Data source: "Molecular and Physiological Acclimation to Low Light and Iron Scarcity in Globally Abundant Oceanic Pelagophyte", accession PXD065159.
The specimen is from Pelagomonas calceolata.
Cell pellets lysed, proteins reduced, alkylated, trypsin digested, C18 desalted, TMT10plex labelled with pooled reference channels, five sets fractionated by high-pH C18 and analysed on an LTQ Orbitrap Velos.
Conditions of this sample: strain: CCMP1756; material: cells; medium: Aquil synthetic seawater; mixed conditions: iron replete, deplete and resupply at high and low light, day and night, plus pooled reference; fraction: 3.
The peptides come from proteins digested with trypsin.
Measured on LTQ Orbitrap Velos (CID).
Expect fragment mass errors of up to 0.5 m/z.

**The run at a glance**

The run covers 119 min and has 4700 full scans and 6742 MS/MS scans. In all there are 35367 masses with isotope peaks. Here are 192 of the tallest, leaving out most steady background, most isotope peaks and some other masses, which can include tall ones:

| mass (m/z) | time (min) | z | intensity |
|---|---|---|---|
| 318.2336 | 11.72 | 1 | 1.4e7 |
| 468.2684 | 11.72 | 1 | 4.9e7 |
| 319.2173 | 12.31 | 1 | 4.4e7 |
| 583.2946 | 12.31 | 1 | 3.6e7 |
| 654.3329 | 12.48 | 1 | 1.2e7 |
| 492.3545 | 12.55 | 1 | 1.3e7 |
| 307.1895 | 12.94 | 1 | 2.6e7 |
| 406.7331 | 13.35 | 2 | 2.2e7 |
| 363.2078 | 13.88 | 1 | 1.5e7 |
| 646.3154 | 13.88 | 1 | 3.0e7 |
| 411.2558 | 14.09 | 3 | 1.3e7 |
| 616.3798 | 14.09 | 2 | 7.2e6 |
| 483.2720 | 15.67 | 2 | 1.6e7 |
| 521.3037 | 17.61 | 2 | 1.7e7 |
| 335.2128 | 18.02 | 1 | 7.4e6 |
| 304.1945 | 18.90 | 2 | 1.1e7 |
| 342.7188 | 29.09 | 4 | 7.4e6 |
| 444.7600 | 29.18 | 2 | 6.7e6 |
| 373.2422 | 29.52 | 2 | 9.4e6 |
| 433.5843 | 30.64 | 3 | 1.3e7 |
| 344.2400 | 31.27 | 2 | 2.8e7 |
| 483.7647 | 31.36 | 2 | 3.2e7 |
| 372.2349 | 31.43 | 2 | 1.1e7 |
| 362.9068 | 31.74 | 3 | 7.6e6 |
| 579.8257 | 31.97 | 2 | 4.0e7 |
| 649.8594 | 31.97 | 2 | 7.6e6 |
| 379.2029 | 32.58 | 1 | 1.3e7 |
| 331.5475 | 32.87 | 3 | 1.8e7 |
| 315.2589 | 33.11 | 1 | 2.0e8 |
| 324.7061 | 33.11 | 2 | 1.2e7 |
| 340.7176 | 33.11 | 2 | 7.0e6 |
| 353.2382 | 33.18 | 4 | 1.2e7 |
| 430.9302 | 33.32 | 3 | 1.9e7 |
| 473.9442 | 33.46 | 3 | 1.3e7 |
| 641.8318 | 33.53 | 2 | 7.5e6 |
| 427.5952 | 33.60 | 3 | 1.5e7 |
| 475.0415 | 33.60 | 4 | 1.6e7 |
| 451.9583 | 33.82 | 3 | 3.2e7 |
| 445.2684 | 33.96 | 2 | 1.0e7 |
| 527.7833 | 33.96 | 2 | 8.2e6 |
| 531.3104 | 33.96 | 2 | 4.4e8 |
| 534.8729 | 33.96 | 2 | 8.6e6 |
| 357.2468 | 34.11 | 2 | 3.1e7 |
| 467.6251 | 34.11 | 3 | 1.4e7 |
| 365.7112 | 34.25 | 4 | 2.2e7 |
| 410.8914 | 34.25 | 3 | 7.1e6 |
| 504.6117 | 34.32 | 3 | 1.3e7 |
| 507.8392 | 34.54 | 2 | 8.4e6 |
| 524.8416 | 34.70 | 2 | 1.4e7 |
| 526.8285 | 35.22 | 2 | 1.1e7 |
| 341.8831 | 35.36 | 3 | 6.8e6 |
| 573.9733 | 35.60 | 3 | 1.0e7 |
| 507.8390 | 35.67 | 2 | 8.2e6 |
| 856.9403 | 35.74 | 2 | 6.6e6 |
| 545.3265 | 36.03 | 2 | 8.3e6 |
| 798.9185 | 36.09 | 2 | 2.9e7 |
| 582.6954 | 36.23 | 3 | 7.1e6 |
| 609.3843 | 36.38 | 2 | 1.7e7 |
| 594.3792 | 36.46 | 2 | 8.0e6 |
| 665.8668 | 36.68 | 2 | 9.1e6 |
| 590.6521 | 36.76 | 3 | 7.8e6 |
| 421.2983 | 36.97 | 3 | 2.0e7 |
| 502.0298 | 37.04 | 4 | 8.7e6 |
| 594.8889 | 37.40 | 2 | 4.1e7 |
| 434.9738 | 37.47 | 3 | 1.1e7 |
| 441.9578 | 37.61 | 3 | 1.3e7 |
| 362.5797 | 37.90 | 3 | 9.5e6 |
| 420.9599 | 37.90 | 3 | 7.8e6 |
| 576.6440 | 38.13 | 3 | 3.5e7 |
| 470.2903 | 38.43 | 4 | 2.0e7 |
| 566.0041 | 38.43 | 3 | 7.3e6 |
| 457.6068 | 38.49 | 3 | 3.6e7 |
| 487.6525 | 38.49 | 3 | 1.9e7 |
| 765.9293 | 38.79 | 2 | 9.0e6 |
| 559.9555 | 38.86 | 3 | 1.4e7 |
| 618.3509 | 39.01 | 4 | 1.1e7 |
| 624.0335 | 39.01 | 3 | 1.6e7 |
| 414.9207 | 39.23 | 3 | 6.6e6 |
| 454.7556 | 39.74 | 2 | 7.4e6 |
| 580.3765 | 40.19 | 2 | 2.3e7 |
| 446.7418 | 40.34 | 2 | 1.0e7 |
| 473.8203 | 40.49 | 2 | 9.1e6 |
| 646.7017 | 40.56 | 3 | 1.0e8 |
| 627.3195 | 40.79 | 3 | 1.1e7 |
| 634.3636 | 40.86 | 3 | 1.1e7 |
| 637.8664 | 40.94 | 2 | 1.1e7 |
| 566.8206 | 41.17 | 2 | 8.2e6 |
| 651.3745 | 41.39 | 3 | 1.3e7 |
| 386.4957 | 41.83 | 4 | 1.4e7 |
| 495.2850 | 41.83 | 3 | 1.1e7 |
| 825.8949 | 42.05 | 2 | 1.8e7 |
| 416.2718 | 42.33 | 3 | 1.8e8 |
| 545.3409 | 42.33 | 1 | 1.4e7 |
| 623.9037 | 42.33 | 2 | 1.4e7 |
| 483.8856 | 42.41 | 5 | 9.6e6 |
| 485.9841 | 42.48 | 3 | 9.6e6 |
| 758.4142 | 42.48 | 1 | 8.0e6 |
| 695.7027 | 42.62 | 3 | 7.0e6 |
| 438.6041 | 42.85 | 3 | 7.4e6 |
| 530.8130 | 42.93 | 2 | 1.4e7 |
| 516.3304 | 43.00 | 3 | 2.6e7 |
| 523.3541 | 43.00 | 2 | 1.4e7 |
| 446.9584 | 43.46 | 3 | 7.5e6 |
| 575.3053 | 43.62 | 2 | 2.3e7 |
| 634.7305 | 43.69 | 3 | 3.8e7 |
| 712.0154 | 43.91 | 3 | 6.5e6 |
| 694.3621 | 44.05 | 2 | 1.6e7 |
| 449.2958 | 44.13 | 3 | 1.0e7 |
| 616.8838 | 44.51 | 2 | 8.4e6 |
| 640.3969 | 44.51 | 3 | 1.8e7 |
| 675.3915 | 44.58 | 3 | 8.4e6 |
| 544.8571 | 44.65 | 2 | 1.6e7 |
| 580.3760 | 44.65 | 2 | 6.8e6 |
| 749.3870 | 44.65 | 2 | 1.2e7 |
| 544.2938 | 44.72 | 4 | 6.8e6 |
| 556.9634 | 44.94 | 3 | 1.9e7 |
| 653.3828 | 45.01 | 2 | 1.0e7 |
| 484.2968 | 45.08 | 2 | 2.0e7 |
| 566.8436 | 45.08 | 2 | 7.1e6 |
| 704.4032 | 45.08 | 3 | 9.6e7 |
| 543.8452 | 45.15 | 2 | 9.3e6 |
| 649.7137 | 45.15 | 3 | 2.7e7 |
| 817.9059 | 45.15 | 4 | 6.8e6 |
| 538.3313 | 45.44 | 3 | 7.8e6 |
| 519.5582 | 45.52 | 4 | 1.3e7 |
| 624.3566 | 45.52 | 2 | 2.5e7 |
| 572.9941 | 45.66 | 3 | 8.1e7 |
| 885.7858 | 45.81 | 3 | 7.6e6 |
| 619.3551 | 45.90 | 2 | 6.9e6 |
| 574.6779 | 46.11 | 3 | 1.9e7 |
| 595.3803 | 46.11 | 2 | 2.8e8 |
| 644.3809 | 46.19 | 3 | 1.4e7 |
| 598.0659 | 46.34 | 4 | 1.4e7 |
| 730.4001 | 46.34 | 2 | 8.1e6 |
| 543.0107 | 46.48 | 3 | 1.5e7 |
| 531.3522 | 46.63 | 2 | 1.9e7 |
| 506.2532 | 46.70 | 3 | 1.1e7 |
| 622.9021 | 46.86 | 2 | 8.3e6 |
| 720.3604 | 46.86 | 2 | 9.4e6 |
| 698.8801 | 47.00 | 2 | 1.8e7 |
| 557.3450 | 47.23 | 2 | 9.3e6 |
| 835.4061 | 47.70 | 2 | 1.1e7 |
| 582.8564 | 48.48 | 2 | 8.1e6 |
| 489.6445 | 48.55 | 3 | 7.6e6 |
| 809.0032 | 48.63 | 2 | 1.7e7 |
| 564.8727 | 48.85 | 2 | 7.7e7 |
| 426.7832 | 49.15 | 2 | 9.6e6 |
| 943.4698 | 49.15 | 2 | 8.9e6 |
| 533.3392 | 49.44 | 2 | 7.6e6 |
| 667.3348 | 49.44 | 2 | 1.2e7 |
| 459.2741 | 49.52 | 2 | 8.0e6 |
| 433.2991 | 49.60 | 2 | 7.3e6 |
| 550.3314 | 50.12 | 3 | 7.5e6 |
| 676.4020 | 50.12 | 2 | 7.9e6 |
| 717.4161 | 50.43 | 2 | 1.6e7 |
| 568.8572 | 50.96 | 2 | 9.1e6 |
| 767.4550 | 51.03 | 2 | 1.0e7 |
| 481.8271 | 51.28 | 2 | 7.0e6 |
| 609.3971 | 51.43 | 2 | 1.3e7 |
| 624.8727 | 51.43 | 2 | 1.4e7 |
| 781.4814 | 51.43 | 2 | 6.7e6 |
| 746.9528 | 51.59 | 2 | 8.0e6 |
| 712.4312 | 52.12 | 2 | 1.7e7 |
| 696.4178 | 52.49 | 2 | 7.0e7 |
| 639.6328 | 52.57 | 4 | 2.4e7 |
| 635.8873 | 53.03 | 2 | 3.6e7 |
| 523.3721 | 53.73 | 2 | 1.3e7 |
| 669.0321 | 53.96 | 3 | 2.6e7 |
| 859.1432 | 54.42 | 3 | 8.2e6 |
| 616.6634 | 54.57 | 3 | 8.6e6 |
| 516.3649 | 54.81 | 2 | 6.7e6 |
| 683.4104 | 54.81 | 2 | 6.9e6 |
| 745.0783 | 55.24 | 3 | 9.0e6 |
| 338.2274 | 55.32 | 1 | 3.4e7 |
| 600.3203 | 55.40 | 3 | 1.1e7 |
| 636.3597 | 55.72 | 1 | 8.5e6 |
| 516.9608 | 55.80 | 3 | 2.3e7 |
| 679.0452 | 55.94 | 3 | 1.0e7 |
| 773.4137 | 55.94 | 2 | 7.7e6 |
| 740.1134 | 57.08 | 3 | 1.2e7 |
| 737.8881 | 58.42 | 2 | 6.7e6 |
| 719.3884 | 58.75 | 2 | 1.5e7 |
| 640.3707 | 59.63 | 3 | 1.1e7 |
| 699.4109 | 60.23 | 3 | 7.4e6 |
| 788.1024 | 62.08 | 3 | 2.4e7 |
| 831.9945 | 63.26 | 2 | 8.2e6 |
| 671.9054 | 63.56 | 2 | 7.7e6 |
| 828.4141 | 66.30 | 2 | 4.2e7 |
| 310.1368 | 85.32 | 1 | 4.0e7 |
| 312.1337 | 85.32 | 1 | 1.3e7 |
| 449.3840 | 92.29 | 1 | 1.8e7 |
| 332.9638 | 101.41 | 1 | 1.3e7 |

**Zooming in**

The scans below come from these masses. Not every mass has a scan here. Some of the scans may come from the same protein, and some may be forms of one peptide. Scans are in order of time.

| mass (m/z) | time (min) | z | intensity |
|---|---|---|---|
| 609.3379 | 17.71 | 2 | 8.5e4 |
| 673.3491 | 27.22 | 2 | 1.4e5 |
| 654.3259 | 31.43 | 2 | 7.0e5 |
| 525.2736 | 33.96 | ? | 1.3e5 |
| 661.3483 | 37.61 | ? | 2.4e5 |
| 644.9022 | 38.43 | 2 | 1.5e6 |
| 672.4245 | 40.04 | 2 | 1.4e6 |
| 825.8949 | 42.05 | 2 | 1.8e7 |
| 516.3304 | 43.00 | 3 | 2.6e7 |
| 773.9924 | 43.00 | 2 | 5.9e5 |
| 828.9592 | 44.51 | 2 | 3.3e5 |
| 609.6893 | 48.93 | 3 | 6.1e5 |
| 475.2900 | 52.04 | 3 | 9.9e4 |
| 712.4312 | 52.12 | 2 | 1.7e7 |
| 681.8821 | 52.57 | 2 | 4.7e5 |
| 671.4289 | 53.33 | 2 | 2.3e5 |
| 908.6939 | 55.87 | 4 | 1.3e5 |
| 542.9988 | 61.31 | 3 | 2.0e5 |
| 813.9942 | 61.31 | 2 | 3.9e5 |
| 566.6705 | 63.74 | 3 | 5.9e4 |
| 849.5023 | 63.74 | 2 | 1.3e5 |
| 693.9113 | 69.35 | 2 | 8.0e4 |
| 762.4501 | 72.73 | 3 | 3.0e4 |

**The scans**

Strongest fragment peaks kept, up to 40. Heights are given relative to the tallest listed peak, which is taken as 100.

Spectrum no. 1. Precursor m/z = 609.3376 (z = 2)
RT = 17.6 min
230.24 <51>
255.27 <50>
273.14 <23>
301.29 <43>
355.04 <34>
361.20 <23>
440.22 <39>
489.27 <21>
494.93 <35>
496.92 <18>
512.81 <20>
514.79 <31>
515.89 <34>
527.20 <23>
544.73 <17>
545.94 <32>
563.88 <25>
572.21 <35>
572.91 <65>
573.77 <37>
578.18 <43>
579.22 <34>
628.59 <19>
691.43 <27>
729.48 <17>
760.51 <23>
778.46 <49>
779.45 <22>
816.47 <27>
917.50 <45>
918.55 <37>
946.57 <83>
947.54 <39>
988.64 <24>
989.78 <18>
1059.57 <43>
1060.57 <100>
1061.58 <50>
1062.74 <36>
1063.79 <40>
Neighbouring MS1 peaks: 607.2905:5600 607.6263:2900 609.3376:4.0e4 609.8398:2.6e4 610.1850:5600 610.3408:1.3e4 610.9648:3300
Candidate sequences:
#1 (tmt)-ATSTTSPAPR: firm, 99%
Labelled peaks: 273.14 a1, 301.29 b1, 440.22 y4, 489.27 b3, 527.20 y5, 691.43 b5, 729.48 y7, 760.51 b6-H2O, 778.46 b6, 779.45 b6 isotope, 816.47 y8, 917.50 y9, 946.57 b8, 947.54 b8 isotope

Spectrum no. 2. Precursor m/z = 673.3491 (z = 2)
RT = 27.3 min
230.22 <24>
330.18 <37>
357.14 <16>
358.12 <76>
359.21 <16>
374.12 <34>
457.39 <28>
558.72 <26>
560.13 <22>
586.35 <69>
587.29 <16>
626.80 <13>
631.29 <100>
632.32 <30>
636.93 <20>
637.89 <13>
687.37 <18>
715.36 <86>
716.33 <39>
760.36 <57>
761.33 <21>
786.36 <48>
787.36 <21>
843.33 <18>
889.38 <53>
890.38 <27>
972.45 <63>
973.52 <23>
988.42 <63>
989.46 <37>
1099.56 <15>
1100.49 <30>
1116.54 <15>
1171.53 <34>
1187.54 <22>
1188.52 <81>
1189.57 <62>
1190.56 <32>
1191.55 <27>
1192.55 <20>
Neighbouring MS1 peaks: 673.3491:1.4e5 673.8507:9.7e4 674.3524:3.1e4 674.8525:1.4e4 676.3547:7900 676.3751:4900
Candidate sequences:
#1 (tmt)-QVEEAGEQAR: firm, 99%
Labelled peaks: 330.18 a1, 357.14 y3-NH3, 358.12 b1, 359.21 b1 isotope, 374.12 y3, 457.39 b2, 560.13 y5, 586.35 b3, 587.29 b3 isotope, 631.29 y6, 632.32 y6 isotope, 687.37 a4, 715.36 b4, 716.33 b4 isotope, 760.36 y7, 761.33 y7 isotope, 786.36 b5, 787.36 b5 isotope, 843.33 b6, 889.38 y8, 890.38 y8 isotope, 972.45 b7, 973.52 b7 isotope, 988.42 y9, 989.46 y9 isotope, 1100.49 b8, 1171.53 b9

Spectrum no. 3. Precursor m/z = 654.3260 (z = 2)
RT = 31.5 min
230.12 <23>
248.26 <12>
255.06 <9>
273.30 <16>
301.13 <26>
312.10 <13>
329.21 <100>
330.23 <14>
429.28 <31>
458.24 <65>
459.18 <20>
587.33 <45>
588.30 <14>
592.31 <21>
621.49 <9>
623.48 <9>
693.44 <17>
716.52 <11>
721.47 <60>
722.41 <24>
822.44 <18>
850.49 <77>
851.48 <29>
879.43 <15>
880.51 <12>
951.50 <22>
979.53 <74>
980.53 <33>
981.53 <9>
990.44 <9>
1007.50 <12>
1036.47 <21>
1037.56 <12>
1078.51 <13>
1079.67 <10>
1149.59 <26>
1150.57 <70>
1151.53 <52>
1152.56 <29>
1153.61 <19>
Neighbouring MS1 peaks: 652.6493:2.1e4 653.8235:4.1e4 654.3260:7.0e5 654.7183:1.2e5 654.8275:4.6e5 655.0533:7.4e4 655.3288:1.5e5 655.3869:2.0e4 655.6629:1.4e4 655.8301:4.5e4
Candidate sequences:
#1 (tmt)-AQYEEEGPR: firm, 99%
Labelled peaks: 230.12 y4++, 273.30 a1, 301.13 b1, 312.10 y3-NH3, 329.21 y3, 429.28 b2, 458.24 y4, 459.18 y4 isotope, 587.33 y5, 588.30 y5 isotope, 592.31 b3, 721.47 b4, 722.41 b4 isotope, 822.44 a5, 850.49 b5, 851.48 b5 isotope, 879.43 y7, 951.50 a6, 979.53 b6, 980.53 b6 isotope, 990.44 y8-NH3, 1007.50 y8, 1036.47 b7, 1037.56 b7 isotope

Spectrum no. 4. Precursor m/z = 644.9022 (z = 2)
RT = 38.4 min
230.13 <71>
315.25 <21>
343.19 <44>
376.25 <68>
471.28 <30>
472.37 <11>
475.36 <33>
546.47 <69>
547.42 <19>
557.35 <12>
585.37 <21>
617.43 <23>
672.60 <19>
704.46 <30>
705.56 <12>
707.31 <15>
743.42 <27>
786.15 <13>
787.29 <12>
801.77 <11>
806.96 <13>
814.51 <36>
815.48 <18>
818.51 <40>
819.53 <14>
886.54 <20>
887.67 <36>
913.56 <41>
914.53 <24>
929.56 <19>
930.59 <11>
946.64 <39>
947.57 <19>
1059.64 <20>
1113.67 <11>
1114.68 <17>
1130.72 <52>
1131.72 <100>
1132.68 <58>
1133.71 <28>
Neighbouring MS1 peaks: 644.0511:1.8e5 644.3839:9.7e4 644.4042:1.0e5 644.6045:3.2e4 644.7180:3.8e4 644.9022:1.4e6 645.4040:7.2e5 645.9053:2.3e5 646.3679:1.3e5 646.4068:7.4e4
Candidate sequences:
#1 (tmt)-LQNSAAVK(tmt): firm, 99%
Labelled peaks: 315.25 a1, 343.19 b1, 376.25 y1, 471.28 b2, 472.37 b2 isotope, 475.36 y2, 546.47 y3, 547.42 y3 isotope, 557.35 a3, 585.37 b3, 617.43 y4, 704.46 y5, 705.56 y5 isotope, 743.42 b5, 814.51 b6, 815.48 b6 isotope, 818.51 y6, 819.53 y6 isotope, 913.56 b7, 914.53 b7 isotope, 929.56 y7-NH3, 930.59 y7-NH3 isotope, 946.64 y7, 947.57 y7 isotope

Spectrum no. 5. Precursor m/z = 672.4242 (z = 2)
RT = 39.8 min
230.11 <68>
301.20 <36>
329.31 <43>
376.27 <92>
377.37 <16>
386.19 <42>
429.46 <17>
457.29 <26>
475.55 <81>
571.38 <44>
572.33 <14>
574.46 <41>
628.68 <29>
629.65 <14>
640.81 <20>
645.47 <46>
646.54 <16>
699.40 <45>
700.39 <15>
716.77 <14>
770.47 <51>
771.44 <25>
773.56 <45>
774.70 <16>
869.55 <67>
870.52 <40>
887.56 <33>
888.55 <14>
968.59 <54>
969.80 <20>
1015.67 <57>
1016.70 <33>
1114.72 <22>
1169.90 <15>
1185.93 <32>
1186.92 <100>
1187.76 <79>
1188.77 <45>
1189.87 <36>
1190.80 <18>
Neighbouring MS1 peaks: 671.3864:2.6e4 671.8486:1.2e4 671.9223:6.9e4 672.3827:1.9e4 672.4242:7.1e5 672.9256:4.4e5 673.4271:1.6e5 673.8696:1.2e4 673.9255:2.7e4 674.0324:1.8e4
Candidate sequences:
#1 (tmt)-VGANGAAVVK(tmt): firm, 99%
Labelled peaks: 301.20 a1, 329.31 b1, 376.27 y1, 377.37 y1 isotope, 386.19 b2, 429.46 a3, 457.29 b3, 475.55 y2, 571.38 b4, 572.33 b4 isotope, 574.46 y3, 645.47 y4, 646.54 y4 isotope, 699.40 b6, 700.39 b6 isotope, 770.47 b7, 771.44 b7 isotope, 773.56 y6, 774.70 y6 isotope, 869.55 b8, 870.52 b8 isotope, 887.56 y7, 888.55 y7 isotope, 968.59 b9, 1015.67 y9, 1016.70 y9 isotope

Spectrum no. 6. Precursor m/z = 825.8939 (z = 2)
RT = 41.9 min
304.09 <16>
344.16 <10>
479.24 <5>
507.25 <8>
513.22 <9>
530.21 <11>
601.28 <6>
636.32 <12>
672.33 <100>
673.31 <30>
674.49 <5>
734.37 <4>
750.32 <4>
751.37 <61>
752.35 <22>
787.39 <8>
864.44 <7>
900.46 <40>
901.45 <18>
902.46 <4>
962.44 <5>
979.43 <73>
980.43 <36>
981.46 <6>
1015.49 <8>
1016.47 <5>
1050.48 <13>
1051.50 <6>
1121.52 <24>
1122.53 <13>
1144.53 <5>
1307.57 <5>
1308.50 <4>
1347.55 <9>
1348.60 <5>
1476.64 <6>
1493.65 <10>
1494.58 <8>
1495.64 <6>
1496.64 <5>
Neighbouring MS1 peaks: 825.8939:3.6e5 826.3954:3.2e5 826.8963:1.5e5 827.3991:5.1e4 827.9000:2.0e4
Candidate sequences: unassigned

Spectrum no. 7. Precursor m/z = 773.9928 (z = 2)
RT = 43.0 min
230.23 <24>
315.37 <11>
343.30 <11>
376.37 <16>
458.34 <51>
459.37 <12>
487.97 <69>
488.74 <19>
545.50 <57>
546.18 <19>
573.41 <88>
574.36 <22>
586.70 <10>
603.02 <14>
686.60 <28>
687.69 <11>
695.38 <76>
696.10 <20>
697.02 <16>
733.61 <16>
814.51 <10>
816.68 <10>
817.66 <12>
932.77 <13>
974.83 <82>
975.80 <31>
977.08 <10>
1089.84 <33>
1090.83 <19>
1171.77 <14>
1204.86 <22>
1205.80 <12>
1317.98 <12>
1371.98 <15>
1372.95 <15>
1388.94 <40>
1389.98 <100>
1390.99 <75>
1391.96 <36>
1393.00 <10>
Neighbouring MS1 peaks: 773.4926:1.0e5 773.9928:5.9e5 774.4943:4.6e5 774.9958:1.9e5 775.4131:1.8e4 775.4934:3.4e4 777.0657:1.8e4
Candidate sequences:
#1 (tmt)-IDDLQK(tmt)K(tmt): firm, 99%
Labelled peaks: 315.37 a1, 343.30 b1, 376.37 y1, 458.34 b2, 459.37 b2 isotope, 487.97 y4++, 545.50 a3 or y5++, 573.41 b3, 574.36 b3 isotope, 586.70 b6++, 603.02 y6++, 686.60 b4, 687.69 b4 isotope, 733.61 y2, 814.51 b5, 974.83 y4, 975.80 y4 isotope, 1089.84 y5, 1090.83 y5 isotope, 1171.77 b6, 1204.86 y6, 1205.80 y6 isotope

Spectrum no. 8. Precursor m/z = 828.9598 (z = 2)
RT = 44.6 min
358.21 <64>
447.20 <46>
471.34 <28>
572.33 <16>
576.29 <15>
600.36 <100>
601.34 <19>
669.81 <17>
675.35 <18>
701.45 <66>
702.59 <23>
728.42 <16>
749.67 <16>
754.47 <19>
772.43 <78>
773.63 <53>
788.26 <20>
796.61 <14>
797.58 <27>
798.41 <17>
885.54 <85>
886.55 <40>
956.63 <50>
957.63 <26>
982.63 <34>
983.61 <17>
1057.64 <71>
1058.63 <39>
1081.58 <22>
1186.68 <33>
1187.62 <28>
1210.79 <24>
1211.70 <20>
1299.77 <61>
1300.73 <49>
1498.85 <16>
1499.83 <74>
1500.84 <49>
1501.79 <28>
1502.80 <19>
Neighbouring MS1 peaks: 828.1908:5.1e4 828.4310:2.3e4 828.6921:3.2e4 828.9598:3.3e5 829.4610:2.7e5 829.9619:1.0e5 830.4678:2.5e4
Candidate sequences:
#1 (tmt)-QLETAPIVEQGSR: firm, 99%
Labelled peaks: 358.21 b1, 447.20 y4, 471.34 b2, 572.33 a3, 576.29 y5, 600.36 b3, 601.34 b3 isotope, 675.35 y6, 701.45 b4, 702.59 b4 isotope, 754.47 b5-H2O, 772.43 b5, 885.54 y8, 886.55 y8 isotope, 956.63 y9, 957.63 y9 isotope, 982.63 b7, 983.61 b7 isotope, 1057.64 y10, 1058.63 y10 isotope, 1081.58 b8, 1186.68 y11, 1187.62 y11 isotope, 1210.79 b9, 1211.70 b9 isotope, 1299.77 y12, 1300.73 y12 isotope

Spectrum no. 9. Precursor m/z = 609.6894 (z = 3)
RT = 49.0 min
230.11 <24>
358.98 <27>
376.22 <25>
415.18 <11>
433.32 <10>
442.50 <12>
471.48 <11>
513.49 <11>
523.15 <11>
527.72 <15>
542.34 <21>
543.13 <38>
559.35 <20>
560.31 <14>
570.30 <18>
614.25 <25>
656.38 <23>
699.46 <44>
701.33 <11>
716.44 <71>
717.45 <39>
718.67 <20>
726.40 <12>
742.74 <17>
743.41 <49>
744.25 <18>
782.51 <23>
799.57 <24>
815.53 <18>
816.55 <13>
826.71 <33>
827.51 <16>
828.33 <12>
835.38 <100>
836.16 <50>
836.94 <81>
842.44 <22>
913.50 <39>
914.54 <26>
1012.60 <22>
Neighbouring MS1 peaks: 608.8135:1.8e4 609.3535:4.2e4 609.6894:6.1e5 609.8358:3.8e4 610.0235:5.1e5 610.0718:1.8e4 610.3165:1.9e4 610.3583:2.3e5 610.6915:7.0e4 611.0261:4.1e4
Candidate sequences:
#1 (tmt)-QIPVDTVQFGHK(tmt): good, 90%
Labelled peaks: 376.22 y1, 433.32 b6-H2O++, 442.50 b6++, 471.48 b2, 513.49 y2, 523.15 y7++, 570.30 y3, 699.46 y4-H2O, 726.40 b11++ or y11-H2O++, 782.51 b5

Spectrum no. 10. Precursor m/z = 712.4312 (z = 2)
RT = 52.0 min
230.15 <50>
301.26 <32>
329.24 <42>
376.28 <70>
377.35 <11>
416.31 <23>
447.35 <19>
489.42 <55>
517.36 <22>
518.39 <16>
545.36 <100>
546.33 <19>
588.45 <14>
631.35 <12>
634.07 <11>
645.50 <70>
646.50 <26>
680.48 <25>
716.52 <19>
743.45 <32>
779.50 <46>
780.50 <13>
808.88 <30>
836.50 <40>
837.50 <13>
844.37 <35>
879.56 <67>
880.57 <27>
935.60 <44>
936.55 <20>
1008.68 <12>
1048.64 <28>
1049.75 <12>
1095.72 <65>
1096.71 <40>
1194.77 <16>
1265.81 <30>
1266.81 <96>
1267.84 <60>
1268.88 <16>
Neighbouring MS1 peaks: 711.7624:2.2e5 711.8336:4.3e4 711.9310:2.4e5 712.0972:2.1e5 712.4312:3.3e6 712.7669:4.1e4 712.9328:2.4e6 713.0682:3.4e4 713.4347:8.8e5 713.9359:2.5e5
Candidate sequences:
#1 (tmt)-VSEYAGVLK(tmt): firm, 99%
Labelled peaks: 301.26 a1, 329.24 b1, 376.28 y1, 377.35 y1 isotope, 416.31 b2, 489.42 y2, 517.36 a3, 545.36 b3, 546.33 b3 isotope, 588.45 y3, 645.50 y4, 646.50 y4 isotope, 680.48 a4, 716.52 y5, 779.50 b5, 780.50 b5 isotope, 836.50 b6, 837.50 b6 isotope, 879.56 y6, 880.57 y6 isotope, 935.60 b7, 936.55 b7 isotope, 1008.68 y7, 1048.64 b8, 1049.75 b8 isotope, 1095.72 y8, 1096.71 y8 isotope

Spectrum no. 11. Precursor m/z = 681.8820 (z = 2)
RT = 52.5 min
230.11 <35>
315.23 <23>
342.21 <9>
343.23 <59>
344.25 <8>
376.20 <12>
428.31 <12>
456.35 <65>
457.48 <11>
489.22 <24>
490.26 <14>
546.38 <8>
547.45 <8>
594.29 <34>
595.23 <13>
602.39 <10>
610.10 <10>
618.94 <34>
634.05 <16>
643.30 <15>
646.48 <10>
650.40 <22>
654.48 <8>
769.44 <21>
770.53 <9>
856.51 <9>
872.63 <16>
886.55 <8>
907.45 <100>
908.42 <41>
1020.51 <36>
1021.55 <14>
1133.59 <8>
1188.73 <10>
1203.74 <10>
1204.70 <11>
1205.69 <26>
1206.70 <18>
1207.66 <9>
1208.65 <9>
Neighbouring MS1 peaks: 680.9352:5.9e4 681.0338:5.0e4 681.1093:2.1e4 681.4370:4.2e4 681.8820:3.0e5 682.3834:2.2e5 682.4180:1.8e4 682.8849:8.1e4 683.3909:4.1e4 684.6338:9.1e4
Candidate sequences:
#1 (tmt)-LLPSESFNAR: firm, 99%
Labelled peaks: 315.23 a1, 342.21 y3-H2O, 343.23 b1, 428.31 a2, 456.35 b2, 457.48 b2 isotope, 489.22 y4-H2O, 594.29 y5, 595.23 y5 isotope, 769.44 b5, 770.53 b5 isotope, 856.51 b6, 907.45 y8, 908.42 y8 isotope, 1020.51 y9, 1021.55 y9 isotope, 1188.73 b9

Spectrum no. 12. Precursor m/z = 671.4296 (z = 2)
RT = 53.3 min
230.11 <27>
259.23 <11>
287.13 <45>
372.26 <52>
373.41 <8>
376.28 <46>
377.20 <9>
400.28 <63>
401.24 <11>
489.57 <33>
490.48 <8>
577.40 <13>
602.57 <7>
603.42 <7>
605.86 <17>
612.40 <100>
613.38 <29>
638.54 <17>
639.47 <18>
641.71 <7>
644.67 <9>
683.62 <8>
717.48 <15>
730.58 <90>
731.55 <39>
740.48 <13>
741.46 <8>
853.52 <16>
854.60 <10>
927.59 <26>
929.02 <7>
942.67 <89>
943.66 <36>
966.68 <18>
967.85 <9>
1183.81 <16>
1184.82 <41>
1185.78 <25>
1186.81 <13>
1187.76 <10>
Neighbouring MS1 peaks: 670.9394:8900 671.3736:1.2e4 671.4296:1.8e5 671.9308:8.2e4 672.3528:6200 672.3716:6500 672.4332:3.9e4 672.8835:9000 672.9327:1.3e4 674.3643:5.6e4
Candidate sequences:
#1 (tmt)-GLPDAGIIK(tmt): firm, 99%
Labelled peaks: 259.23 a1, 287.13 b1, 372.26 a2, 376.28 y1, 377.20 y1 isotope, 400.28 b2, 401.24 b2 isotope, 489.57 y2, 490.48 y2 isotope, 602.57 y3, 612.40 b4, 613.38 b4 isotope, 730.58 y5, 731.55 y5 isotope, 740.48 b6, 853.52 b7, 854.60 b7 isotope, 942.67 y7, 943.66 y7 isotope, 966.68 b8, 967.85 b8 isotope

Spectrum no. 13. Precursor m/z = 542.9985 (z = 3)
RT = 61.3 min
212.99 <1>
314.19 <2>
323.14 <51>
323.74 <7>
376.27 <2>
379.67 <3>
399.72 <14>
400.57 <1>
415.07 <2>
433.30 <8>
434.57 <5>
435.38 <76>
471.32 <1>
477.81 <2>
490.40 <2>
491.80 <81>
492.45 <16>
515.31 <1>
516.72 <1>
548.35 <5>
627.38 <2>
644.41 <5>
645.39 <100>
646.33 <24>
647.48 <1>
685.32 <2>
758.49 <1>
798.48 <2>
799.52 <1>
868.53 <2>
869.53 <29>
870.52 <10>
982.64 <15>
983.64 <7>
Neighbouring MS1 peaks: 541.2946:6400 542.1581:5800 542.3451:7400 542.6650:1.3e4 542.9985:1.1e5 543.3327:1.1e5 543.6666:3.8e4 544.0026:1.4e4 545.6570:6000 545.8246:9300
Candidate sequences:
#1 (tmt)-AVDGLLAIPDGK(tmt): firm, 99%
Labelled peaks: 323.14 y4++, 376.27 y1, 379.67 y5++, 399.72 b6++, 415.07 y6++, 433.30 y2, 435.38 b7++, 491.80 b8++, 515.31 b3, 548.35 y3, 627.38 y4-H2O, 645.39 y4, 646.33 y4 isotope, 758.49 y5, 798.48 b6, 799.52 b6 isotope, 869.53 b7, 870.52 b7 isotope, 982.64 b8, 983.64 b8 isotope

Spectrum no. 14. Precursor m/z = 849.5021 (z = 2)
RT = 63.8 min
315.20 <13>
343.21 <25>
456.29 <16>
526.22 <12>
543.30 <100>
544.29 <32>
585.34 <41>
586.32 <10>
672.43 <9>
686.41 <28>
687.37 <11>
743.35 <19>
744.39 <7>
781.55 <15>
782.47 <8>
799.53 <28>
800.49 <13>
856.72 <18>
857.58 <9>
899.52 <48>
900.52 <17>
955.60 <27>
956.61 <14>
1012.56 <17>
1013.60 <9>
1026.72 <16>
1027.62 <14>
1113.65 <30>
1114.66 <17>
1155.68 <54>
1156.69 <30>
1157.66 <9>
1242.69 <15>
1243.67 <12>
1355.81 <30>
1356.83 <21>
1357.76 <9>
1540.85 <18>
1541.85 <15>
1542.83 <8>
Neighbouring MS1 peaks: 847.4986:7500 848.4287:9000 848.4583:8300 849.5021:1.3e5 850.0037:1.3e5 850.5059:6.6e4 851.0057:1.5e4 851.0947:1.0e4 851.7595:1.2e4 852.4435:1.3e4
Candidate sequences:
#1 (tmt)-ILETIGVAEPGTLR: firm, 99%
Labelled peaks: 315.20 a1, 343.21 b1, 456.29 b2, 526.22 y5-NH3, 543.30 y5, 544.29 y5 isotope, 585.34 b3, 586.32 b3 isotope, 672.43 y6, 686.41 b4, 687.37 b4 isotope, 743.35 y7, 744.39 y7 isotope, 781.55 b5-H2O, 799.53 b5, 800.49 b5 isotope, 856.72 b6, 857.58 b6 isotope, 899.52 y9, 900.52 y9 isotope, 955.60 b7, 956.61 b7 isotope, 1012.56 y10, 1013.60 y10 isotope, 1026.72 b8, 1113.65 y11, 1114.66 y11 isotope, 1155.68 b9, 1156.69 b9 isotope, 1242.69 y12, 1243.67 y12 isotope, 1355.81 y13, 1356.83 y13 isotope

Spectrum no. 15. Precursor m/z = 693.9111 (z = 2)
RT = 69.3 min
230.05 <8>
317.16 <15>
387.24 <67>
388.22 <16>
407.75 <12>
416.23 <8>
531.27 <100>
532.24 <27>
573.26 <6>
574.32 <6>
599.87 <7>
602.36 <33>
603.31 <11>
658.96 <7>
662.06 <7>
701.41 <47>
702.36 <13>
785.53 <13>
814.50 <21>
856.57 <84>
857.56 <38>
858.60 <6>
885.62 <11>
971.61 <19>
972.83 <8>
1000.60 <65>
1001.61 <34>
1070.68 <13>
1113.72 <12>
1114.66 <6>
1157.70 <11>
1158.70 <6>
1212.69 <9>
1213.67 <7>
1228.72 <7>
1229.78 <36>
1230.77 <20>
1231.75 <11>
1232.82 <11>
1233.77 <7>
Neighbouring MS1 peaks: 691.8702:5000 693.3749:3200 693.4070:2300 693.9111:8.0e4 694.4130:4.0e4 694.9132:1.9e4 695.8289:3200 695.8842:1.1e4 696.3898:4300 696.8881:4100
Candidate sequences:
#1 (tmt)-SVDAVLADLVR: firm, 99%
Labelled peaks: 317.16 b1, 387.24 y3, 388.22 y3 isotope, 416.23 b2, 531.27 b3, 532.24 b3 isotope, 573.26 y5, 574.32 a4, 602.36 b4, 603.31 b4 isotope, 701.41 b5, 702.36 b5 isotope, 785.53 y7, 814.50 b6, 856.57 y8, 857.56 y8 isotope, 885.62 b7, 971.61 y9, 1000.60 b8, 1001.61 b8 isotope, 1070.68 y10, 1113.72 b9, 1114.66 b9 isotope, 1212.69 b10, 1213.67 b10 isotope

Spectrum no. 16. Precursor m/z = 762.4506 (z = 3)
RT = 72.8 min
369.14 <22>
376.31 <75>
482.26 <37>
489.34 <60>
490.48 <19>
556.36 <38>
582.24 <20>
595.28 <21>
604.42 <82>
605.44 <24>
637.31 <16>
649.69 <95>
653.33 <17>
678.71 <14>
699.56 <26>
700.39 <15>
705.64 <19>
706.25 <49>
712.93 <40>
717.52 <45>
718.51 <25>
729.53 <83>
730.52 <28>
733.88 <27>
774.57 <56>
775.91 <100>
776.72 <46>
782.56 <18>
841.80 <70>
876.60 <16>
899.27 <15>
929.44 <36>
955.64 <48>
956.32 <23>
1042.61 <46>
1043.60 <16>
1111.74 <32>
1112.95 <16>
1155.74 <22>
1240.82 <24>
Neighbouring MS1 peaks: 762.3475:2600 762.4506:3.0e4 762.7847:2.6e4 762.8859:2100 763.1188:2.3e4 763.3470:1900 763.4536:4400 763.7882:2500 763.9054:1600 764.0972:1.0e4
Candidate sequences:
#1 (tmt)-TIATLPDAVEGLTGLDLK(tmt): firm, 99%
Labelled peaks: 376.31 y1, 489.34 y2, 490.48 y2 isotope, 556.36 b9++, 604.42 y3, 605.44 y3 isotope, 637.31 y10++, 649.69 b11++, 699.56 y4-H2O, 700.39 y4-H2O isotope, 706.25 b12++, 717.52 y4, 718.51 y4 isotope, 729.53 b5, 774.57 y5, 775.91 b14-H2O++, 841.80 b15++, 899.27 b16++, 955.64 b17++, 1111.74 b9, 1240.82 b10

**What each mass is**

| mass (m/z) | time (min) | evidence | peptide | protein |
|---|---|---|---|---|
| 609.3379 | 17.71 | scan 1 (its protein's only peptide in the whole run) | (tmt)-ATSTTSPAPR | AAA+ ATPase domain-containing protein (A0A8J2T251) (rests on one peptide) |
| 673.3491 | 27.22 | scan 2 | (tmt)-QVEEAGEQAR | Uncharacterized protein (A0A8J2WSR6) |
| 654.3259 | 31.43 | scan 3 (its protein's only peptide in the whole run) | (tmt)-AQYEEEGPR | Actin-related protein 3 (A0A8J2SER0) (rests on one peptide) |
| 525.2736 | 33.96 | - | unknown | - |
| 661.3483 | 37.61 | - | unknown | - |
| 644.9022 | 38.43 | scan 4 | (tmt)-LQNSAAVK(tmt) | Uncharacterized protein (A0A7S4E5T7) |
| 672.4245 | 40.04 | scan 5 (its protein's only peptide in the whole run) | (tmt)-VGANGAAVVK(tmt) | Uncharacterized protein (A0A8J2WFT1) (rests on one peptide) |
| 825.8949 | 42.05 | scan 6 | unknown | - |
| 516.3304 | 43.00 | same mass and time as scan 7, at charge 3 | (tmt)-IDDLQK(tmt)K(tmt) | Uncharacterized protein (A0A7S4E5T7) |
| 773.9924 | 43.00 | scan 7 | (tmt)-IDDLQK(tmt)K(tmt) | Uncharacterized protein (A0A7S4E5T7) |
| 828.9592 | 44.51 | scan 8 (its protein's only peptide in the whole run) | (tmt)-QLETAPIVEQGSR | Histidine kinase (A0A8J2SC47) (rests on one peptide) |
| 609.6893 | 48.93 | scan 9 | (tmt)-QIPVDTVQFGHK(tmt) | Uncharacterized protein (A0A8J2WSR6) |
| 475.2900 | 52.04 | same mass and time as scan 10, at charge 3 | (tmt)-VSEYAGVLK(tmt) | Uncharacterized protein (A0A7S4E5T7) |
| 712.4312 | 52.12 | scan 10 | (tmt)-VSEYAGVLK(tmt) | Uncharacterized protein (A0A7S4E5T7) |
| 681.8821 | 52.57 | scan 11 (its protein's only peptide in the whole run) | (tmt)-LLPSESFNAR | ER membrane protein complex subunit 3 (A0A7S4A988) (rests on one peptide) |
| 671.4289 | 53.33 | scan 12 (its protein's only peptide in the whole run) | (tmt)-GLPDAGIIK(tmt) | Protein kinase domain-containing protein (A0A8J2WYQ3) (rests on one peptide) |
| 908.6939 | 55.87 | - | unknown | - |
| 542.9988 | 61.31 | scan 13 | (tmt)-AVDGLLAIPDGK(tmt) | Uncharacterized protein (A0A7S4E5T7) |
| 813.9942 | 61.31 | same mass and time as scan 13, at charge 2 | (tmt)-AVDGLLAIPDGK(tmt) | Uncharacterized protein (A0A7S4E5T7) |
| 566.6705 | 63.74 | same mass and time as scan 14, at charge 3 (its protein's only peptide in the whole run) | (tmt)-ILETIGVAEPGTLR | Methyltransferase (A0A8J2WQ70) (rests on one peptide) |
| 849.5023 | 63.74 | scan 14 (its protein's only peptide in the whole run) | (tmt)-ILETIGVAEPGTLR | Methyltransferase (A0A8J2WQ70) (rests on one peptide) |
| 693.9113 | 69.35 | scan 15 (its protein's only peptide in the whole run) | (tmt)-SVDAVLADLVR | Nudix hydrolase domain-containing protein (A0A7S4A7Z2) (rests on one peptide) |
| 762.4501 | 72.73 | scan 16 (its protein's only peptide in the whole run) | (tmt)-TIATLPDAVEGLTGLDLK(tmt) | Band 7 domain-containing protein (A0A7S3ZP35) (rests on one peptide) |

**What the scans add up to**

- Scans 2 and 9: 2 peptides of Uncharacterized protein (PECAL_1P03930, A0A8J2WSR6). These scans cover residues 960-969 and 4111-4122 of its 4261 residues.
- Scans 4, 7, 10 and 13: 4 peptides of Uncharacterized protein (PCAL00307_LOCUS6637, A0A7S4E5T7). These scans cover residues 139-159, 184-191 and 198-204 of its 306 residues.